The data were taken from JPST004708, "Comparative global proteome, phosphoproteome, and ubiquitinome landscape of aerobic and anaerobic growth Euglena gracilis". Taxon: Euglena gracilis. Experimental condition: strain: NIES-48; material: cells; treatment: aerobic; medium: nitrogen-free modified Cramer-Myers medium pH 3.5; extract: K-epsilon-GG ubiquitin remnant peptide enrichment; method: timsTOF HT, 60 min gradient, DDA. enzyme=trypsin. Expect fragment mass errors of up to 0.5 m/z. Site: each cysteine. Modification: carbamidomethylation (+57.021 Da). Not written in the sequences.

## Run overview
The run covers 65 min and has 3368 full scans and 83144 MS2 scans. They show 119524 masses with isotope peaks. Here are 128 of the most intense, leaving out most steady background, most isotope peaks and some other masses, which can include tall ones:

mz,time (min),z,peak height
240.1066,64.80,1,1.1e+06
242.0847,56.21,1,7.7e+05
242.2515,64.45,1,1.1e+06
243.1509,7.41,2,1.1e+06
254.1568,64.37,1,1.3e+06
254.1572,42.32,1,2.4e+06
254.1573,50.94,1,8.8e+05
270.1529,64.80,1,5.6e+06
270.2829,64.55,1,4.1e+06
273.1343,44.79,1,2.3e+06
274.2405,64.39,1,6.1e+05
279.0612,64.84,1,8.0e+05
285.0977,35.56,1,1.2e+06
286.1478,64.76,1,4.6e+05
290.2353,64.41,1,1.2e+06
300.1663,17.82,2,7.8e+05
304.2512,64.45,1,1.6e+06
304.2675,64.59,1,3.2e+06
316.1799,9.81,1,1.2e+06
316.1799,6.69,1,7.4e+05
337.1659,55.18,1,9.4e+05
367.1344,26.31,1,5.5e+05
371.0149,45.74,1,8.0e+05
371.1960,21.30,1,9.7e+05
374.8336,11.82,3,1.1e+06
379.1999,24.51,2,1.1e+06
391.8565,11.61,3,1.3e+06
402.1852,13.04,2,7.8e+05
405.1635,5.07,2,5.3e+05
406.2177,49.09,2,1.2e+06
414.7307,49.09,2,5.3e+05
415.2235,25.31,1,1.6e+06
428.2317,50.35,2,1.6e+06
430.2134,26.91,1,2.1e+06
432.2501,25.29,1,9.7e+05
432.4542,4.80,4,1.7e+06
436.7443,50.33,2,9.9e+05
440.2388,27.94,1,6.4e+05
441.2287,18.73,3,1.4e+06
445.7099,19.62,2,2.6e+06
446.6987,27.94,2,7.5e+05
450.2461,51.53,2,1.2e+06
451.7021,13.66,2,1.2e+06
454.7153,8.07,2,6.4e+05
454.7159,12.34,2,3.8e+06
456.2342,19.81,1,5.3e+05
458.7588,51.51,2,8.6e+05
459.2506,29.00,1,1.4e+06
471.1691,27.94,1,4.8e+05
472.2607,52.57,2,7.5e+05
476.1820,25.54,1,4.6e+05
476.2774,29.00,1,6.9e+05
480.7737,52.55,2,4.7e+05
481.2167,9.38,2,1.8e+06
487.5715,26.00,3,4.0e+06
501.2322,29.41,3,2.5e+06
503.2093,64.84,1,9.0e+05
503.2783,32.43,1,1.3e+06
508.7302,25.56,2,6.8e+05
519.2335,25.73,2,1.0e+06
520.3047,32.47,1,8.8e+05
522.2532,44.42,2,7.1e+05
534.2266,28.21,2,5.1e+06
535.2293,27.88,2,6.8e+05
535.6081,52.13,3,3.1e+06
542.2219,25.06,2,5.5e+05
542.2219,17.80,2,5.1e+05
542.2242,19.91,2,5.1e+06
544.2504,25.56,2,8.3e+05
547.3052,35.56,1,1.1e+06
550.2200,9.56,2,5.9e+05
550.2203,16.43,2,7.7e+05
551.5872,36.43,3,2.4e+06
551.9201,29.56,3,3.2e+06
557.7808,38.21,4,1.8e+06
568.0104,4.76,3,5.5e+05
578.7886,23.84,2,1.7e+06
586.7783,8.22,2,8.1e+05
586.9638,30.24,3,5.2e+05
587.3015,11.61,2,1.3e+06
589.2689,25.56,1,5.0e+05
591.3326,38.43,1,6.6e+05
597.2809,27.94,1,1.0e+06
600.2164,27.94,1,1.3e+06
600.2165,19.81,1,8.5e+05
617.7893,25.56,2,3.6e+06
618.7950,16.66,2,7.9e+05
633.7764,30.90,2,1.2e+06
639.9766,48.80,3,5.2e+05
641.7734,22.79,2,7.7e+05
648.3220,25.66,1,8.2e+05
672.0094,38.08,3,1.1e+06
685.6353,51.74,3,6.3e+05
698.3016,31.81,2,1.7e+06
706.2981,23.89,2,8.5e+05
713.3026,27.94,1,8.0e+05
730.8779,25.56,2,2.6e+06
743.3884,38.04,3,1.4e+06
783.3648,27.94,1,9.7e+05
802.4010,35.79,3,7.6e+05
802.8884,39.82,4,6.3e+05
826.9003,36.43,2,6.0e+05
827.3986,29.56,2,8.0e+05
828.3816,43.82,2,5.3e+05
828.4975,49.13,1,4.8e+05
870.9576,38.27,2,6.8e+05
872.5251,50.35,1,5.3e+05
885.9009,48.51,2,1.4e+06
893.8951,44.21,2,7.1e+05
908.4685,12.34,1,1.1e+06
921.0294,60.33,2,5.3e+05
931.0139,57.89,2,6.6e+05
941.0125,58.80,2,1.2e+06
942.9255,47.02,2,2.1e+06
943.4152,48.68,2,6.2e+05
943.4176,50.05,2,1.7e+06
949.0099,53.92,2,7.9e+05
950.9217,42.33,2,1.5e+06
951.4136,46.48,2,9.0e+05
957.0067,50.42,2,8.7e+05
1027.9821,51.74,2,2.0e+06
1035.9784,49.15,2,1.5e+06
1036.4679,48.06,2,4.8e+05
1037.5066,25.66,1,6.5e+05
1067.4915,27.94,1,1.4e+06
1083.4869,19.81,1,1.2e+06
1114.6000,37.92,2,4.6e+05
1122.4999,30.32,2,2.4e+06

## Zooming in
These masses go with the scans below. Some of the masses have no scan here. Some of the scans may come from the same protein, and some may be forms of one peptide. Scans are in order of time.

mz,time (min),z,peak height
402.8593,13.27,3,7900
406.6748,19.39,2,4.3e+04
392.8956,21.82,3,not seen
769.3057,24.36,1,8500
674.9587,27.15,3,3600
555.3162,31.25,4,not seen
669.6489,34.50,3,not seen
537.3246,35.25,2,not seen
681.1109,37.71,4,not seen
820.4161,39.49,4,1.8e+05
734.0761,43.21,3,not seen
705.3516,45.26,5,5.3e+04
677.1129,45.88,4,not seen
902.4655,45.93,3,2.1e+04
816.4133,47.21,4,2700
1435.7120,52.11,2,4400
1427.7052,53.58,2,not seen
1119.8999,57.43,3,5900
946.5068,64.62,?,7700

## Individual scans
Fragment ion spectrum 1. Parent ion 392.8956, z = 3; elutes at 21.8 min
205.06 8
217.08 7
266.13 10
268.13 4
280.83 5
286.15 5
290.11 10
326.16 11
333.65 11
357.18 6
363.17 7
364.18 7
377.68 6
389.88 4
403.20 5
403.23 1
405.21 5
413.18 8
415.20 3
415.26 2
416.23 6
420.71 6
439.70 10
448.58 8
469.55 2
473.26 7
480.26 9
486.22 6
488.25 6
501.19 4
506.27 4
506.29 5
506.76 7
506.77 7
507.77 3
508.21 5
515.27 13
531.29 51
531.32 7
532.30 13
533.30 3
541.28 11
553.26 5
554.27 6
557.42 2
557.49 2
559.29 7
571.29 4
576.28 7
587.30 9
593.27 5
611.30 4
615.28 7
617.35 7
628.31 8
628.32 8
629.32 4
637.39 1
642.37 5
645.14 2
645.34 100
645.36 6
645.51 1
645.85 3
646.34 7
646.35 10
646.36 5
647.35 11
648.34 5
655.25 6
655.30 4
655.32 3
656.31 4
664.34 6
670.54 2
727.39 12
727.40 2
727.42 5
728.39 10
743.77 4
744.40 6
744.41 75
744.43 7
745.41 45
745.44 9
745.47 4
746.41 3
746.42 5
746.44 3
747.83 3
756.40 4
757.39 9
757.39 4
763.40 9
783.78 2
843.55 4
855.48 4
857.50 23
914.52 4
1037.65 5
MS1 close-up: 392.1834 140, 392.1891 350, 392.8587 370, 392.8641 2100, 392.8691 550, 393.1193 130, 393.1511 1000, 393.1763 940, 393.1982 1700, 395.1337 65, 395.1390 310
Peak labels:
| m/z | ion |
|---|---|
| 290.11 | y2 |
| 403.20 | y3 |
| 531.29 | y4 |
| 266.13 | y4^2 |
| 645.34 | y5 |
| 744.41 | y6 |
| 857.50 | y7 |
| 480.26 | y8^2 |
| 515.27 | y9^2 |
| 646.35 | b6 |
| 727.39 | y6-17 |
| 415.20 | b4-18 |
| 757.39 | b7-17 |
| 628.31 | b6-18 or y5-17 |
Peptide: FATIVNKIDR [high, 90%]

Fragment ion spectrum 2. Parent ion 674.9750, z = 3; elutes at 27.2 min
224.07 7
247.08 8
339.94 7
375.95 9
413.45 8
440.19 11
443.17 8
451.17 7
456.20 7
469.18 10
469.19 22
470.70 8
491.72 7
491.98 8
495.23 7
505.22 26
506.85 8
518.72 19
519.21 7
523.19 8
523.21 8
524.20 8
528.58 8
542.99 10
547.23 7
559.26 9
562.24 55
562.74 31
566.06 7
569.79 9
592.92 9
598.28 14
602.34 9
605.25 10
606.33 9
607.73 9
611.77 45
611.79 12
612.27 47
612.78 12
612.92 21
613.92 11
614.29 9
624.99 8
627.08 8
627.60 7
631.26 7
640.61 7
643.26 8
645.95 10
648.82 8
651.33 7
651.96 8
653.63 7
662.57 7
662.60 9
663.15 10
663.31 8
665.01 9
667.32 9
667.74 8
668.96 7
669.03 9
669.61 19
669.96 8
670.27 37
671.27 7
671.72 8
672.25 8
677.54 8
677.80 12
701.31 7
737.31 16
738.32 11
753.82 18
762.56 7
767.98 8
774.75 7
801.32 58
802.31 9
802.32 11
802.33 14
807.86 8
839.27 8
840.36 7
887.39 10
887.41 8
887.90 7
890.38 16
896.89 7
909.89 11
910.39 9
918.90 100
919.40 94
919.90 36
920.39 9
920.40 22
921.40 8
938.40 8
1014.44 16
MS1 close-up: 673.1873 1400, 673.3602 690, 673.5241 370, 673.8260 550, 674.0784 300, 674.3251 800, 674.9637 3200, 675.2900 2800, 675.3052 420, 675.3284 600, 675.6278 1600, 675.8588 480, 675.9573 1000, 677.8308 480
Peak labels:
| m/z | ion |
|---|---|
| 523.21 | y4 |
| 670.27 | y5 |
| 801.32 | y6 |
| 1014.44 | y8 |
| 753.82 | y12^2 |
| 890.38 | y15^2 |
| 918.90 | y16^2 |
| 938.40 | b9 |
| 562.24 | b11^2 |
| 612.27 | b12^2 |
| 677.54 | b13^2 |
| 807.86 | b15^2 |
| 505.22 | b10^2 or y4-18 |
| 671.27 | y5+i |
| 802.31 | y6+i |
Peptide: SVGTTAHHFANVMFNSM(+15.99)R [very high, 99%]

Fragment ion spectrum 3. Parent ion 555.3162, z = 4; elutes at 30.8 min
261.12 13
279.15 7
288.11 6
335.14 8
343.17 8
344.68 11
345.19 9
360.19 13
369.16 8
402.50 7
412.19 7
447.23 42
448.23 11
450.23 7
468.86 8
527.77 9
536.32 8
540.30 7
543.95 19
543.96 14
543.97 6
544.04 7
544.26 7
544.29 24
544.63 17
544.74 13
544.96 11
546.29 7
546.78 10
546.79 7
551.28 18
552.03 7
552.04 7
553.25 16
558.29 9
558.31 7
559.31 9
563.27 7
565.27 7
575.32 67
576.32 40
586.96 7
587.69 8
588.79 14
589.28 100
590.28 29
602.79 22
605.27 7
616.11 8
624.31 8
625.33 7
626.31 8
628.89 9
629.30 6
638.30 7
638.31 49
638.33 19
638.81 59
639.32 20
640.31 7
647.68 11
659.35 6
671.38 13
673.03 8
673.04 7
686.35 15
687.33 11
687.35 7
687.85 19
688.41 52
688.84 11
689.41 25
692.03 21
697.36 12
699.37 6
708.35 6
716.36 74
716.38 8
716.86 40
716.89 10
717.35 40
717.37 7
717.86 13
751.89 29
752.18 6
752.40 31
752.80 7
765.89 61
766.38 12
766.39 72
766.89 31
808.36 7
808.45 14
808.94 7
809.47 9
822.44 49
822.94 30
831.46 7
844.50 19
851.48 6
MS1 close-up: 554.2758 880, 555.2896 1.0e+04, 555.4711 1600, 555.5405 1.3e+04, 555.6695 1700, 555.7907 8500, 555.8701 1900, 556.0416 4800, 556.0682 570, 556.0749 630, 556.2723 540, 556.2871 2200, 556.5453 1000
Peak labels:
| m/z | ion |
|---|---|
| 261.12 | y2 |
| 360.19 | y3 |
| 447.23 | y4 |
| 575.32 | y5 |
| 688.41 | y6 |
| 844.50 | y8 |
| 589.28 | b5 |
| 553.25 | b9^2 |
| 602.79 | b10^2 |
| 638.81 | b11^2 |
| 687.85 | b12^2 |
| 716.36 | b13^2 |
| 766.39 | b14^2 |
| 822.44 | b15^2 |
| 558.29 | y5-17 |
| 448.23 | y4+i |
| 590.28 | b5+i |
Peptide: FAVRDMRQTVAVGVIKSVNK [very high, 99%]

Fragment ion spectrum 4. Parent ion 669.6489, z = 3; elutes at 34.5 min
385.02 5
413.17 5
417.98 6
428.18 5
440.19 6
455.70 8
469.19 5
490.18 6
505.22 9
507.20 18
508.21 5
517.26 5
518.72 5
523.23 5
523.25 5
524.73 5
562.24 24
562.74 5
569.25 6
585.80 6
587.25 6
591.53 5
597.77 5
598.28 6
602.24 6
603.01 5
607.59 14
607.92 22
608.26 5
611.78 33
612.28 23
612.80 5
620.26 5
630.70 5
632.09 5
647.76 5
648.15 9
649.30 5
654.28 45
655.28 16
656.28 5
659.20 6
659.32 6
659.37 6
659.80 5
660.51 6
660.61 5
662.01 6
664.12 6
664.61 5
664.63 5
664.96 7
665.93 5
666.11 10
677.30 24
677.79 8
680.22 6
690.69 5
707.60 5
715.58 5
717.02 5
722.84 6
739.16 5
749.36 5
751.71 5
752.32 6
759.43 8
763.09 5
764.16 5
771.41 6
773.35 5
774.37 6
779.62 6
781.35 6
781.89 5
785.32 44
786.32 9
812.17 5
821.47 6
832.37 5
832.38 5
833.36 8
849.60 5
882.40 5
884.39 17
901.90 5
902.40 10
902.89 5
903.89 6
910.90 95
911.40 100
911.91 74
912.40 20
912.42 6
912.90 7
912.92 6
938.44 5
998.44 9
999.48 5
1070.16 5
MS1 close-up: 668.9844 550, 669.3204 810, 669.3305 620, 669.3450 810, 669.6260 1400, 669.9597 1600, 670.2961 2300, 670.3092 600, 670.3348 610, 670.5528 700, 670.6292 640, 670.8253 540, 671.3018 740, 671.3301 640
Against scan 2, the neutral mass is about 15.98 Da lighter. Recurring here: scan 2's b9, b11^2 and b12^2. Moved by the same mass, divided by the ion's charge: that scan's y4 to 507.20, y6 to 785.32, y8 to 998.44, y16^2 to 911.40.
Peak labels:
| m/z | ion |
|---|---|
| 507.20 | y4 |
| 785.32 | y6 |
| 884.39 | y7 |
| 998.44 | y8 |
| 911.40 | y16^2 |
| 607.92 | y16^3 |
| 517.26 | b6 |
| 938.44 | b9 |
| 505.22 | b10^2 |
| 562.24 | b11^2 |
| 611.78 | b12^2 |
| 654.28 | y5 or b7 |
| 677.30 | y11^2 or b13^2 |
| 902.40 | y16-17^2 or y16-18^2 |
| 508.21 | y4+i |
| 786.32 | y6+i |
| 999.48 | y8+i |
Peptide: SVGTTAHHFANVMFNSMR [very high, 99%]

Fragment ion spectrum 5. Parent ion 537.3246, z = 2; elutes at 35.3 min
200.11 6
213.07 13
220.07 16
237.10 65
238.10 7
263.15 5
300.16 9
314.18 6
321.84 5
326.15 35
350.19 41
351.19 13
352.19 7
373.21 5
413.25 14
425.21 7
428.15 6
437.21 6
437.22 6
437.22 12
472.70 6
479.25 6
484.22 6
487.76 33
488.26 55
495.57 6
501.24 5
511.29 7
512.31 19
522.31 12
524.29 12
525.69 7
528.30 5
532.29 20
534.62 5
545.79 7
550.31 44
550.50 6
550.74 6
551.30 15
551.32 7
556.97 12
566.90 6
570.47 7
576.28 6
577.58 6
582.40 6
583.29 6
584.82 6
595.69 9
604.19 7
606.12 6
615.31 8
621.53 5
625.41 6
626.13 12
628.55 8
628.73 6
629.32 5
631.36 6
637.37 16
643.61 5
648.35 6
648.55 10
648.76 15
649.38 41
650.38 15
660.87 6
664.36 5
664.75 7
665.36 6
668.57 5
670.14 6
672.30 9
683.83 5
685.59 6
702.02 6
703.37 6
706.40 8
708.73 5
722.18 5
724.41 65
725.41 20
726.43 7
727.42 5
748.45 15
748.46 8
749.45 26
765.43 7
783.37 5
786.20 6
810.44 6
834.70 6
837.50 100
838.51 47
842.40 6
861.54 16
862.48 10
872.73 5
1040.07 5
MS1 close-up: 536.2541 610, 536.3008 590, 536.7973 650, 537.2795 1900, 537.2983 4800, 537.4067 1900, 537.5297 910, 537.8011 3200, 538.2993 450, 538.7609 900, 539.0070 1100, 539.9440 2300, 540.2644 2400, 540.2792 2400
Peak labels:
| m/z | ion |
|---|---|
| 213.07 | y2 |
| 326.15 | y3 |
| 425.21 | y4 |
| 524.29 | y5 |
| 637.37 | y6 |
| 724.41 | y7 |
| 837.50 | y8 |
| 488.26 | y9^2 |
| 237.10 | b2 |
| 350.19 | b3 |
| 437.22 | b4 |
| 550.31 | b5 |
| 649.38 | b6 |
| 748.45 | b7 |
| 861.54 | b8 |
| 706.40 | y7-18 |
| 220.07 | b2-17 |
| 532.29 | b5-18 |
| 631.36 | b6-18 |
| 522.31 | a5 |
| 351.19 | b3+i |
| 650.38 | b6+i |
| 725.41 | y7+i |
| 838.51 | y8+i |
| 862.48 | b8+i |
Peptide: VHISLVVIGH [very high, 99%]

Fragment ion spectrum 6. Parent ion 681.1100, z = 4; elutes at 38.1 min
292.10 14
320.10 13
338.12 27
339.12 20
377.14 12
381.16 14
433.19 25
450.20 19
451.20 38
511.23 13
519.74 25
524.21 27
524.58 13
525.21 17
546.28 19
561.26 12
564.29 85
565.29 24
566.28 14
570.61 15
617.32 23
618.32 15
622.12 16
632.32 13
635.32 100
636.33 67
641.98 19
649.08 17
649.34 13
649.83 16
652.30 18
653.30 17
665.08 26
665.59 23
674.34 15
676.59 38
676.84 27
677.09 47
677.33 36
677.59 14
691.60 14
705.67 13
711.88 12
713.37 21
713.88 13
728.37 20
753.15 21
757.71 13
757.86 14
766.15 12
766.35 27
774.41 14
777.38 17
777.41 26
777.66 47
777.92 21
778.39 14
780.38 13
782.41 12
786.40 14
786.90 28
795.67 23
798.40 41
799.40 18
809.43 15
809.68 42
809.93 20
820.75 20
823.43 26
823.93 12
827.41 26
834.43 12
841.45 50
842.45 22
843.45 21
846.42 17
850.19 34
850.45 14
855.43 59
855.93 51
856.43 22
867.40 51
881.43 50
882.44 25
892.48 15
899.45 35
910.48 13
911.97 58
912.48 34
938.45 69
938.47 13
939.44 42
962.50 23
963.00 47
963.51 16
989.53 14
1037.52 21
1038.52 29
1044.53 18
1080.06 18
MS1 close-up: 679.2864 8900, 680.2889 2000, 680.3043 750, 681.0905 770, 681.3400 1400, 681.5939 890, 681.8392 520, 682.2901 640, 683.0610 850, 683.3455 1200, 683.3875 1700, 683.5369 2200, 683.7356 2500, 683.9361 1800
Peak labels:
| m/z | ion |
|---|---|
| 377.14 | y3 |
| 524.21 | y4 |
| 652.30 | y5 |
| 766.35 | y6 |
| 867.40 | y7 |
| 938.45 | y8 |
| 1037.52 | y9 |
| 777.66 | y13^2 |
| 855.43 | y15^2 |
| 911.97 | y16^2 |
| 963.00 | y17^2 |
| 338.12 | b3 |
| 451.20 | b4 |
| 564.29 | b5 |
| 635.32 | b6 |
| 798.40 | b7 |
| 899.45 | b8 |
| 450.20 | b8^2 |
| 649.08 | b12^2 |
| 786.40 | b14^2 |
| 892.48 | b16^2 |
| 320.10 | b3-18 |
| 546.28 | b5-18 |
| 617.32 | b6-18 |
| 780.38 | b7-18 |
| 881.43 | b8-18 |
| 433.19 | b4-18 or b12^3 |
| 713.37 | y12^2 or b13^2 |
| 676.59 | precursor-18^4 |
| 565.29 | b5+i |
| 799.40 | b7+i |
| 882.44 | b8-18+i |
Peptide: EHALLAYTLGVKQM(+15.99)IVATNKFDDK [very high, 99%]

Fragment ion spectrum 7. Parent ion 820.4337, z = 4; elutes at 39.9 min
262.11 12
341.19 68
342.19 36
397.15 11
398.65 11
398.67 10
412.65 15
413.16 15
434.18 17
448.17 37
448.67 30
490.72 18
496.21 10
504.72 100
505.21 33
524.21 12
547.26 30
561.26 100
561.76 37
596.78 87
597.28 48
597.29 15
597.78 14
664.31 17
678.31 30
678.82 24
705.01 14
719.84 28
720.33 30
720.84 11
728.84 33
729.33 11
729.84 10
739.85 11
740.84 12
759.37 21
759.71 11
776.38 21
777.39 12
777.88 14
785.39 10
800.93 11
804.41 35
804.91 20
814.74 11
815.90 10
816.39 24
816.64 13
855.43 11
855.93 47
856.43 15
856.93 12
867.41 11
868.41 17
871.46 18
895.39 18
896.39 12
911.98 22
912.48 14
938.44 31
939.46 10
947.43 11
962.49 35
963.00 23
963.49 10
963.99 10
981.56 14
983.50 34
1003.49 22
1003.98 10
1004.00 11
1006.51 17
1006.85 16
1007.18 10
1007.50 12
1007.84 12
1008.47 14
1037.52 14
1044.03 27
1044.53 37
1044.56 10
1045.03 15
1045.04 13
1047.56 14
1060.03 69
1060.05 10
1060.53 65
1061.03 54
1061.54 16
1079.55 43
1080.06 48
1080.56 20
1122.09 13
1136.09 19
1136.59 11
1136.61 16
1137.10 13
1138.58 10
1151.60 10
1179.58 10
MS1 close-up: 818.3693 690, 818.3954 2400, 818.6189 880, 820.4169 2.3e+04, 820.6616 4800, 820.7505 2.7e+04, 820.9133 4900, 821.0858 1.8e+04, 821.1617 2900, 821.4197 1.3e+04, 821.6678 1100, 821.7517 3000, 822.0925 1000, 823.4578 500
Against scan 6, this peptide measures about 557.29 Da heavier. The peaks in common include that scan's y4, y7, y8, y9 and y16^2. Moved by the same mass, divided by the ion's charge: scan 6's b3 to 895.39 (b8 here), b4 to 1008.47 (b9 here), b8^2 to 728.84 (b13^2 here).
Peak labels:
| m/z | ion |
|---|---|
| 262.11 | y2 |
| 524.21 | y4 |
| 867.41 | y7 |
| 938.44 | y8 |
| 1037.52 | y9 |
| 855.93 | y15^2 |
| 911.98 | y16^2 |
| 962.49 | y17^2 |
| 1044.53 | y18^2 |
| 1080.06 | y19^2 |
| 720.33 | y19^3 |
| 1136.09 | y20^2 |
| 412.65 | b7^2 |
| 895.39 | b8 |
| 448.17 | b8^2 |
| 1008.47 | b9 |
| 504.72 | b9^2 |
| 561.26 | b10^2 |
| 596.78 | b11^2 |
| 678.31 | b12^2 |
| 728.84 | b13^2 |
| 785.39 | b14^2 |
| 896.39 | b8+i |
| 939.46 | y8+i |
Peptide: DGQTREHALLAYTLGVKQM(+15.99)IVATNKFDDK [very high, 99%]

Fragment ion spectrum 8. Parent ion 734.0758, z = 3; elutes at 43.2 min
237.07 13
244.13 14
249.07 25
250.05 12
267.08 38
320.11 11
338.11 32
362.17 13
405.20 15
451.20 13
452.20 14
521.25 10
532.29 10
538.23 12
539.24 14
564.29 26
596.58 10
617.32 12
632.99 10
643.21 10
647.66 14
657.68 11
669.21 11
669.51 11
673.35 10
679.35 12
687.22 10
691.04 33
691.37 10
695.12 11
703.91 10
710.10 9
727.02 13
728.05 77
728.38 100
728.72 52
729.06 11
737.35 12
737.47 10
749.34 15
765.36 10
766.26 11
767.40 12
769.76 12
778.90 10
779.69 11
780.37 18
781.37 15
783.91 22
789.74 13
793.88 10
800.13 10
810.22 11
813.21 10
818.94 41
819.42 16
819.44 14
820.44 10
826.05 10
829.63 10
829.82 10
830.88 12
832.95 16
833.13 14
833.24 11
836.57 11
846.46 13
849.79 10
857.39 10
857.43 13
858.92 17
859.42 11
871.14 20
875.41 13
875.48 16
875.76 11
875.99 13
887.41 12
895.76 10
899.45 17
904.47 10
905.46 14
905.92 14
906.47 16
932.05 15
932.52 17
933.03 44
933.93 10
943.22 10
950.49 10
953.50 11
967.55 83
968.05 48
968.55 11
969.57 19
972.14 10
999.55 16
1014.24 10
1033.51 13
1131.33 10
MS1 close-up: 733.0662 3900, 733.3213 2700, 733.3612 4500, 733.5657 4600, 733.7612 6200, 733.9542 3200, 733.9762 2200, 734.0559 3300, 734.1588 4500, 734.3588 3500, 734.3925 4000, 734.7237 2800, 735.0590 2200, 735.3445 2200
Against scan 6, the neutral mass is about 521.21 Da lighter. Recurring here: scan 6's b3, b4, b5 and b8.
Peak labels:
| m/z | ion |
|---|---|
| 362.17 | y3 |
| 532.29 | y5 |
| 904.47 | y8 |
| 818.94 | y15^2 |
| 932.05 | y17^2 |
| 967.55 | y18^2 |
| 691.04 | y19^3 |
| 267.08 | b2 |
| 338.11 | b3 |
| 451.20 | b4 |
| 564.29 | b5 |
| 899.45 | b8 |
| 249.07 | b2-18 |
| 320.11 | b3-18 |
| 617.32 | b6-18 |
| 780.37 | b7-18 |
| 875.48 | y16^2 or b16-18^2 |
| 728.38 | precursor-18^3 |
Peptide: EHALLAYTLGVKQMIVATNK [very high, 99%]

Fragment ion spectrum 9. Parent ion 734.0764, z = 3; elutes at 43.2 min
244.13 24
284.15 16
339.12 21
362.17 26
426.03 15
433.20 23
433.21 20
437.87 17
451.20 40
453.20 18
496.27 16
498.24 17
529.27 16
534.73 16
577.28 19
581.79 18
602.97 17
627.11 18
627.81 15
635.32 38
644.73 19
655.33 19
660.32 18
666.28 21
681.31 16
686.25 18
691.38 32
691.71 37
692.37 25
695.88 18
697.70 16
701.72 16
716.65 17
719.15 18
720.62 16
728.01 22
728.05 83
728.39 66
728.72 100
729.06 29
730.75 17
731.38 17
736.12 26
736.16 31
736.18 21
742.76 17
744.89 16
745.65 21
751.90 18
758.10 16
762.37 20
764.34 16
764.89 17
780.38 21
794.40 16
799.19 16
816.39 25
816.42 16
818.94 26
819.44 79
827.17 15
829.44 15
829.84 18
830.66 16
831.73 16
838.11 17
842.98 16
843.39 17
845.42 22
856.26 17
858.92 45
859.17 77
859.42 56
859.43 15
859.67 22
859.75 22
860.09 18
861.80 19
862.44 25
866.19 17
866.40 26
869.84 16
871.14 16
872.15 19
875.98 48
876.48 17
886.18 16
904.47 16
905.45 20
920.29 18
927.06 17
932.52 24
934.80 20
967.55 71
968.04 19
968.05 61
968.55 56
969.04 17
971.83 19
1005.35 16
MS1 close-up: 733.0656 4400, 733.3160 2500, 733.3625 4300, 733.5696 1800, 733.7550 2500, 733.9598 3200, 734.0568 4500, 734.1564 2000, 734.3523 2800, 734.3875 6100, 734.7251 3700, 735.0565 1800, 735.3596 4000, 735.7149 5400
The same precursor as scan 8 and at about the same time. Recurring here: scan 8's b4, y3, y8, y15^2, y18^2 and y19^3.
Peak labels:
| m/z | ion |
|---|---|
| 362.17 | y3 |
| 904.47 | y8 |
| 819.44 | y15^2 |
| 967.55 | y18^2 |
| 691.38 | y19^3 |
| 451.20 | b4 |
| 635.32 | b6 |
| 728.05 | precursor-18^3 |
Peptide: EHALLAYTLGVKQMIVATNK [high, 90%]

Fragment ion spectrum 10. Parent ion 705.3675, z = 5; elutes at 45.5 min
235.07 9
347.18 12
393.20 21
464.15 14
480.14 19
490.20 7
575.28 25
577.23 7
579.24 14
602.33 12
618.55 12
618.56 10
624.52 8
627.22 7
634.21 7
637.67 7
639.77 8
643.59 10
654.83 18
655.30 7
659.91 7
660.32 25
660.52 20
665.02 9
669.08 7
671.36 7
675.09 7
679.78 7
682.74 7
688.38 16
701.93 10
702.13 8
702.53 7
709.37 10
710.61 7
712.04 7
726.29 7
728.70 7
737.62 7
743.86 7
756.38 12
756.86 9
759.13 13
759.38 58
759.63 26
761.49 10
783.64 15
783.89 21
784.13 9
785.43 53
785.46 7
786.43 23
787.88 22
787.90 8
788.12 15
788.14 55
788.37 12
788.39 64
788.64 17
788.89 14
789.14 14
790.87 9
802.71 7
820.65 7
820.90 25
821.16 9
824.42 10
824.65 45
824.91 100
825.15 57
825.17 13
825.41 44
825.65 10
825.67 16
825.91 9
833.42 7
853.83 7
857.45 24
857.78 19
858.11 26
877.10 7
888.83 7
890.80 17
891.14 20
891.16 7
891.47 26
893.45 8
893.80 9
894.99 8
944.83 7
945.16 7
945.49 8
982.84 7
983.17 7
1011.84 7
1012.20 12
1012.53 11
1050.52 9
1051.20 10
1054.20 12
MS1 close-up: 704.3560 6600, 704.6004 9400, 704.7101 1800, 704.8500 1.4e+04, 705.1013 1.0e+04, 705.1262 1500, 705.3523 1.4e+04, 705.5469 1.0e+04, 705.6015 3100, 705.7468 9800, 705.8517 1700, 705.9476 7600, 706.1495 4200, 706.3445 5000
Peak labels:
| m/z | ion |
|---|---|
| 575.28 | y5 |
| 688.38 | y6 |
| 785.43 | y7 |
| 824.91 | y21^3 |
| 490.20 | b5 |
| 577.23 | b6 |
| 671.36 | y6-17 |
| 701.93 | precursor-18^5 |
Peptide: GGIFDSNYVVHRDAFGAFVRTWNKPLATQQK [high, 90%]

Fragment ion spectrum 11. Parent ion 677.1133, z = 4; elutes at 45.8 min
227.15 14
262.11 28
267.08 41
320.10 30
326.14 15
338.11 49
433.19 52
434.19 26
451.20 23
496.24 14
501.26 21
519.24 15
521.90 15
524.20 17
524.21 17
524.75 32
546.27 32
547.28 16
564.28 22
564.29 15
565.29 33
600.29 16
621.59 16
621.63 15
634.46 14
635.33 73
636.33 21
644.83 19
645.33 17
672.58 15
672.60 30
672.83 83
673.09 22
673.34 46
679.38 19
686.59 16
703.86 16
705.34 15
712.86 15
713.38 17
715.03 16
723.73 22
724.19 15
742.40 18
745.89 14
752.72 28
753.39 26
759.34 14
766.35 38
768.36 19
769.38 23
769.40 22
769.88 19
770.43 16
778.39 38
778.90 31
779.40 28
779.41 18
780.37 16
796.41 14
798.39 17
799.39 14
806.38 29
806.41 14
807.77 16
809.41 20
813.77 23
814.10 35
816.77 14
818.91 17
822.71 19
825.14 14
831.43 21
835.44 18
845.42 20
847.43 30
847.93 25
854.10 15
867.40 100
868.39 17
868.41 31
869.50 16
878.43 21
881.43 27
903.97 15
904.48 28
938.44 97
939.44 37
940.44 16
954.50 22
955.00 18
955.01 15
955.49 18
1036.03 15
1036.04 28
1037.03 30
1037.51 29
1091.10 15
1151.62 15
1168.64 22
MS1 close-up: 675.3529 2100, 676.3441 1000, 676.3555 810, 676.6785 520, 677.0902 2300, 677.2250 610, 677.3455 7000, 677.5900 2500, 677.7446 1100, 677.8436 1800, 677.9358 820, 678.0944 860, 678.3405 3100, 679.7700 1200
Compared with scan 6, the neutral mass is about 15.99 Da lighter. The peaks in common include that scan's b5, b6, b7, y4, y6, y7, y8 and y9. Moved by the same mass, divided by the ion's charge: scan 6's b14^2 to 778.39, y15^2 to 847.43, y16^2 to 903.97.
Peak labels:
| m/z | ion |
|---|---|
| 262.11 | y2 |
| 524.20 | y4 |
| 766.35 | y6 |
| 867.40 | y7 |
| 938.44 | y8 |
| 1037.51 | y9 |
| 705.34 | y12^2 |
| 818.91 | y14^2 |
| 847.43 | y15^2 |
| 565.29 | y15^3 |
| 903.97 | y16^2 |
| 954.50 | y17^2 |
| 1036.04 | y18^2 |
| 814.10 | y22^3 |
| 267.08 | b2 |
| 338.11 | b3 |
| 451.20 | b4 |
| 564.28 | b5 |
| 635.33 | b6 |
| 798.39 | b7 |
| 1168.64 | b11 |
| 712.86 | b13^2 |
| 778.39 | b14^2 |
| 320.10 | b3-18 |
| 881.43 | b8-18 |
| 433.19 | b4-18 or b12^3 |
| 546.27 | b5-18 or y14^3 |
| 769.38 | y13^2 or b14-18^2 |
| 672.83 | precursor-18^4 |
| 636.33 | b6+i |
| 868.39 | y7+i |
| 939.44 | y8+i |
Peptide: EHALLAYTLGVKQMIVATNKFDDK [very high, 99%]

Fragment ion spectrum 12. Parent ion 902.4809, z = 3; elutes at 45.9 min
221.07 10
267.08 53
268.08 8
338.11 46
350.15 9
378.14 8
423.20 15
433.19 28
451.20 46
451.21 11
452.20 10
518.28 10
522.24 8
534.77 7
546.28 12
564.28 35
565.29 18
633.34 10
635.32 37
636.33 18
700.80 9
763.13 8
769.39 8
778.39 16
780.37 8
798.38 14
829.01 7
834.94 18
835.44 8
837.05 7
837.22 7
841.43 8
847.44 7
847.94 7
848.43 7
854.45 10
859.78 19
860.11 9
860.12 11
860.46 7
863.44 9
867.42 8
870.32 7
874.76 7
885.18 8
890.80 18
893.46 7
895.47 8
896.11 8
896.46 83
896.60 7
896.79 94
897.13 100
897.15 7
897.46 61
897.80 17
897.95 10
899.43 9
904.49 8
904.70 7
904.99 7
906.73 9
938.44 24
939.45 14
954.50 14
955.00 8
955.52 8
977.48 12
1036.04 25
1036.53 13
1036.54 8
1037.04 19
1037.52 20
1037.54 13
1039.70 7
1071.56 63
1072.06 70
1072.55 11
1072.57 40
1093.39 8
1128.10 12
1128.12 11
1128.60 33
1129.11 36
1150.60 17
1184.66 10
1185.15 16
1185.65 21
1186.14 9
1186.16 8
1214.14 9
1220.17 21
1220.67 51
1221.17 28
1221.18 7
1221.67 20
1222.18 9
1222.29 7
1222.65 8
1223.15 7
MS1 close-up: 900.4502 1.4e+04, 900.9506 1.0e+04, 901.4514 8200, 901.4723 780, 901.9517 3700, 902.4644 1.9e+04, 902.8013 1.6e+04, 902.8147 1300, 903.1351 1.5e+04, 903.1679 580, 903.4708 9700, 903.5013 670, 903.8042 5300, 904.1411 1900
The same neutral mass as scan 11, in a different charge state and at about the same time. The peaks in common include that scan's b7, b14^2, y7, y8, y9, y15^2, y17^2 and y18^2.
Peak labels:
| m/z | ion |
|---|---|
| 867.42 | y7 |
| 938.44 | y8 |
| 1037.52 | y9 |
| 1150.60 | y10 |
| 847.44 | y15^2 |
| 904.49 | y16^2 |
| 954.50 | y17^2 |
| 1036.04 | y18^2 |
| 1072.06 | y19^2 |
| 1128.60 | y20^2 |
| 1185.15 | y21^2 |
| 1220.17 | y22^2 |
| 267.08 | b2 |
| 338.11 | b3 |
| 451.20 | b4 |
| 564.28 | b5 |
| 635.32 | b6 |
| 798.38 | b7 |
| 899.43 | b8 |
| 778.39 | b14^2 |
| 834.94 | b15^2 |
| 780.37 | b7-18 |
| 423.20 | a4 |
| 433.19 | b4-18 or b12^3 |
| 546.28 | b5-18 or y14^3 |
| 769.39 | y13^2 or b14-18^2 |
| 896.79 | precursor-18^3 |
| 636.33 | b6+i |
| 939.45 | y8+i |
Peptide: EHALLAYTLGVKQMIVATNKFDDK [very high, 99%]

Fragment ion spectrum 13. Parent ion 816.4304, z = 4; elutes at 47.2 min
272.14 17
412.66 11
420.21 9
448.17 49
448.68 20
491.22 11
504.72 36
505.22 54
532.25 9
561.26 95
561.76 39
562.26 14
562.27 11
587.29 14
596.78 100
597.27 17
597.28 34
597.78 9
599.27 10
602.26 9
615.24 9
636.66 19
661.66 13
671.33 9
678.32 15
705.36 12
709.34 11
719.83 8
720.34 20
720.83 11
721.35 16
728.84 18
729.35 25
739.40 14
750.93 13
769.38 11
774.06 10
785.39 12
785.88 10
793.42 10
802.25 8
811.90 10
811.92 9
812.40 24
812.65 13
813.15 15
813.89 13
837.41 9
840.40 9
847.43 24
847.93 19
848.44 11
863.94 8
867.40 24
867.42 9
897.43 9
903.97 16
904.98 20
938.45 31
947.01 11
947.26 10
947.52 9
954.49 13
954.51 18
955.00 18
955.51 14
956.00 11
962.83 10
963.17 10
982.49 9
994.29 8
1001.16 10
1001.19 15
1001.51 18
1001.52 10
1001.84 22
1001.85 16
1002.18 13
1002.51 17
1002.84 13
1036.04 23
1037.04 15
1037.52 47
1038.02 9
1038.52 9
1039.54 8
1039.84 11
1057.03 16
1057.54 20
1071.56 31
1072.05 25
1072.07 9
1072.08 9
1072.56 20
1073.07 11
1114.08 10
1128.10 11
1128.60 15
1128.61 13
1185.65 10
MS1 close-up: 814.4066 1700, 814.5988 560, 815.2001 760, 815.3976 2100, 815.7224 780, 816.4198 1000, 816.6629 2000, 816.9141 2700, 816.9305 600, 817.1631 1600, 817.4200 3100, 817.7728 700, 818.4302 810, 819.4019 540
Against scan 7, this peptide measures about 16.01 Da lighter. The peaks in common include that scan's b8^2, b10^2, b11^2, b14^2, y7, y8 and y9. Moved by the same mass, divided by the ion's charge: scan 7's y16^2 to 903.97, y18^2 to 1036.04, y19^2 to 1071.56, y20^2 to 1128.10.
Peak labels:
| m/z | ion |
|---|---|
| 867.40 | y7 |
| 938.45 | y8 |
| 1037.52 | y9 |
| 847.43 | y15^2 |
| 903.97 | y16^2 |
| 1036.04 | y18^2 |
| 1071.56 | y19^2 |
| 1128.10 | y20^2 |
| 448.17 | b8^2 |
| 505.22 | b9^2 |
| 561.26 | b10^2 |
| 596.78 | b11^2 |
| 785.39 | b14^2 |
| 1057.03 | b19^2 |
| 954.51 | y17^2 or y25^3 |
Peptide: DGQTREHALLAYTLGVKQMIVATNKFDDK [very high, 99%]

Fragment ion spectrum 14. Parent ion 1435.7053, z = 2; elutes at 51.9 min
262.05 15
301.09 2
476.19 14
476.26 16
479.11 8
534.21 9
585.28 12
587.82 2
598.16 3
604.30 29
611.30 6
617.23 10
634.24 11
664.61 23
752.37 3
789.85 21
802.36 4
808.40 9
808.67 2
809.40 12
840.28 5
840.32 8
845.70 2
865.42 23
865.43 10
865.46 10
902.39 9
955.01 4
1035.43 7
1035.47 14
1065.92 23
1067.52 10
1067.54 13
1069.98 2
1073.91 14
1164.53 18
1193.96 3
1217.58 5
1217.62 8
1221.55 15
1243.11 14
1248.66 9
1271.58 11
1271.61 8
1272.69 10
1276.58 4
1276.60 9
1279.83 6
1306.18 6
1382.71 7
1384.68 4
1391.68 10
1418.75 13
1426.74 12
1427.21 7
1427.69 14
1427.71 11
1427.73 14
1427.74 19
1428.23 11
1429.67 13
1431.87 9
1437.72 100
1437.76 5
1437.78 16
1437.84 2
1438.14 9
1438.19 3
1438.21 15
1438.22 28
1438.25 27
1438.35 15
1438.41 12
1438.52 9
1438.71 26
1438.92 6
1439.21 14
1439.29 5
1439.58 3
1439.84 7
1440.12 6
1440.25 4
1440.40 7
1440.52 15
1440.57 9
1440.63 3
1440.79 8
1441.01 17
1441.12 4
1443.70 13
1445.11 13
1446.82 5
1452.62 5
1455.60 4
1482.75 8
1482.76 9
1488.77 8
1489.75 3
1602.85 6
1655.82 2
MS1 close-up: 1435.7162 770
Peak labels:
| m/z | ion |
|---|---|
| 604.30 | y6 |
| 808.40 | y8 |
| 865.42 | y9 |
| 1067.54 | y11 |
| 1382.71 | y14 |
| 262.05 | b2 |
| 476.26 | b4 |
| 634.24 | b6 |
| 1035.47 | b10 |
| 1276.60 | b13 |
| 1488.77 | b15 |
| 617.23 | b6-17 |
| 902.39 | b9-18 |
| 1248.66 | y26^2 or a13 |
| 1426.74 | precursor-18^2 |
| 1489.75 | b15+i |
Peptide: NM(+15.99)ITGTSQADAAVLVIDSTTGGFEAGISK [high, 90%]

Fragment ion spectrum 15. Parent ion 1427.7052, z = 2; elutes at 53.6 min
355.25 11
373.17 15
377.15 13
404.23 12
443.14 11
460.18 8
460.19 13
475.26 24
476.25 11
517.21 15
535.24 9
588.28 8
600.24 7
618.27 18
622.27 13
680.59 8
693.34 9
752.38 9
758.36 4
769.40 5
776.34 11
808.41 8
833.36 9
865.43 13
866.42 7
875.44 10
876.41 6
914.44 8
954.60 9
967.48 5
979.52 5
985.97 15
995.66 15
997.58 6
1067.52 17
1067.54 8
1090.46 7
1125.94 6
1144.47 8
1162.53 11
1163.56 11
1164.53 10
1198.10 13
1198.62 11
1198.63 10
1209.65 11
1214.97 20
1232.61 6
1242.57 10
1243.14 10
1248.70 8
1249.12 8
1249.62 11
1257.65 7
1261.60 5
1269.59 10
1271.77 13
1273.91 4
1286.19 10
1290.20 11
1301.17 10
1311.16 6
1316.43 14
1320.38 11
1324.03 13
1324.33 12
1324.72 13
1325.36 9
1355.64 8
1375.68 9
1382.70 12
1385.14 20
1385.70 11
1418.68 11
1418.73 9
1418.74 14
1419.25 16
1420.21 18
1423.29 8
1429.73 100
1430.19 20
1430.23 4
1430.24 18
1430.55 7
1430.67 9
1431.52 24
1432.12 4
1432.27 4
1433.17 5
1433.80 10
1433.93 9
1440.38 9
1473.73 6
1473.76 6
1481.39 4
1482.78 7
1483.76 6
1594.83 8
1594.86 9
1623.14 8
Against scan 14, this peptide measures about 16.00 Da lighter. The peaks in common include scan 14's y8, y9, y11 and y14. Shifted by that mass: scan 14's b4 to 460.19, b6 to 618.27.
Peak labels:
| m/z | ion |
|---|---|
| 404.23 | y4 |
| 475.26 | y5 |
| 808.41 | y8 |
| 865.43 | y9 |
| 1067.52 | y11 |
| 1269.59 | y13 |
| 1382.70 | y14 |
| 1594.86 | y16 |
| 1198.10 | y25^2 |
| 1248.70 | y26^2 |
| 460.19 | b4 |
| 517.21 | b5 |
| 618.27 | b6 |
| 833.36 | b8 |
| 1090.46 | b11 |
| 443.14 | b4-17 |
| 600.24 | b6-18 |
| 1144.47 | b12-17 |
| 1242.57 | b13-18 |
| 1355.64 | b14-18 |
| 1232.61 | a13 |
| 1418.74 | precursor-18^2 |
| 866.42 | y9+i |
Peptide: NMITGTSQADAAVLVIDSTTGGFEAGISK [very high, 98%]

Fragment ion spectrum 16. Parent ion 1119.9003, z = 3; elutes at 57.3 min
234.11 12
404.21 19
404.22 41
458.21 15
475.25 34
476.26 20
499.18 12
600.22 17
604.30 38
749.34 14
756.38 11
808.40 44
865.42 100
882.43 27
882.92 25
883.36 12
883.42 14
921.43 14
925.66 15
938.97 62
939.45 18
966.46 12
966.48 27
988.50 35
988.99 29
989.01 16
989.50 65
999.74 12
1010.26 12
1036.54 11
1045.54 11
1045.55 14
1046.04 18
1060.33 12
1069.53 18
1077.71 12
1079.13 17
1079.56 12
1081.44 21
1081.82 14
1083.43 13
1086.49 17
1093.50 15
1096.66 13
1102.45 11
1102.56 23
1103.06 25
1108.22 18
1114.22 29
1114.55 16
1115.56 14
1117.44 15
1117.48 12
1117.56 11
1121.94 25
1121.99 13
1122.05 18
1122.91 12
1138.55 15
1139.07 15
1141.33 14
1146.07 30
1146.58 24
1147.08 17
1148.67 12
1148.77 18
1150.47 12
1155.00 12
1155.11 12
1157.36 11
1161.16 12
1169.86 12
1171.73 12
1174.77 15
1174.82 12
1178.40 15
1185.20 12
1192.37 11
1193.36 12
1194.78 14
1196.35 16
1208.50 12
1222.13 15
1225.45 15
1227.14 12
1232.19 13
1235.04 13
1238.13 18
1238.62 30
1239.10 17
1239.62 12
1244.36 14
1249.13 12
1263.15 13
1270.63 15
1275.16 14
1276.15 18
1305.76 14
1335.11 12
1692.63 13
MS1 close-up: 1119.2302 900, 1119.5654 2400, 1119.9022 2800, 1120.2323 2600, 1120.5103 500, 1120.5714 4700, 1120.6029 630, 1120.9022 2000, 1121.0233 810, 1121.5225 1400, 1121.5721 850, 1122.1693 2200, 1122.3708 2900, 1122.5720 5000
Against scan 15, this peptide measures about 503.28 Da heavier. Shared peaks include scan 15's y4, y5, y8 and y9.
Peak labels:
| m/z | ion |
|---|---|
| 234.11 | y2 |
| 404.22 | y4 |
| 475.25 | y5 |
| 604.30 | y6 |
| 808.40 | y8 |
| 865.42 | y9 |
| 966.48 | y10 |
| 1169.86 | y24^2 |
| 749.34 | b6 |
| 1208.50 | b11 |
| 882.43 | b17^2 |
| 938.97 | b18^2 |
| 988.50 | b19^2 |
| 1045.55 | b20^2 |
| 1103.06 | b21^2 |
| 1146.07 | b22^2 |
| 458.21 | y5-17 |
| 1238.13 | b24-18^2 |
| 1093.50 | a10 or b21-18^2 |
| 1114.22 | precursor-18^3 |
Peptide: DFIKNMITGTSQADAAVLVIDSTTGGFEAGISK [very high, 99%]

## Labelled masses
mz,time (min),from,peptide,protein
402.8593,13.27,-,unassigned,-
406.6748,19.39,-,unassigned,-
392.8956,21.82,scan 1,FATIVNKIDR,a variant or close relative of TEF
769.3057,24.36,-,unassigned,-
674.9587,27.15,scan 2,SVGTTAHHFANVMFNSM(+15.99)R,"Beta-1,3-glucan phosphorylase (A0A8D4WWT7)"
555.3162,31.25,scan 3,FAVRDMRQTVAVGVIKSVNK,a variant or close relative of TEF
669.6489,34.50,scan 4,SVGTTAHHFANVMFNSMR,"Beta-1,3-glucan phosphorylase (A0A8D4WWT7)"
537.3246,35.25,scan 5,VHISLVVIGH,TEF
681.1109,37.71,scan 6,EHALLAYTLGVKQM(+15.99)IVATNKFDDK,TEF
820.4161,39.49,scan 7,DGQTREHALLAYTLGVKQM(+15.99)IVATNKFDDK,TEF
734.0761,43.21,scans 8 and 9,EHALLAYTLGVKQMIVATNK,TEF
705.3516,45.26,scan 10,GGIFDSNYVVHRDAFGAFVRTWNKPLATQQK,"Beta-1,3-glucan phosphorylase (A0A8D4WWT7)"
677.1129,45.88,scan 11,EHALLAYTLGVKQMIVATNKFDDK,TEF
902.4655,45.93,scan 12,EHALLAYTLGVKQMIVATNKFDDK,TEF
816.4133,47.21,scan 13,DGQTREHALLAYTLGVKQMIVATNKFDDK,TEF
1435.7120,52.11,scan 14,NM(+15.99)ITGTSQADAAVLVIDSTTGGFEAGISK,TEF
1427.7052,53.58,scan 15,NMITGTSQADAAVLVIDSTTGGFEAGISK,TEF
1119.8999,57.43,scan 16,DFIKNMITGTSQADAAVLVIDSTTGGFEAGISK,TEF
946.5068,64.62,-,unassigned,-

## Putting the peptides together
- Scans 1, 3, 5, 6, 7, 8, 9, 11, 12, 13, 14, 15 and 16: 8 peptides of Elongation factor 1-alpha (TEF, P14963, Euglena gracilis) or of its close relatives.
- Scans 2, 4 and 10: 2 peptides of Beta-1,3-glucan phosphorylase (P1, A0A8D4WWT7, Euglena gracilis). These scans cover residues 352-400 of its 1150 residues.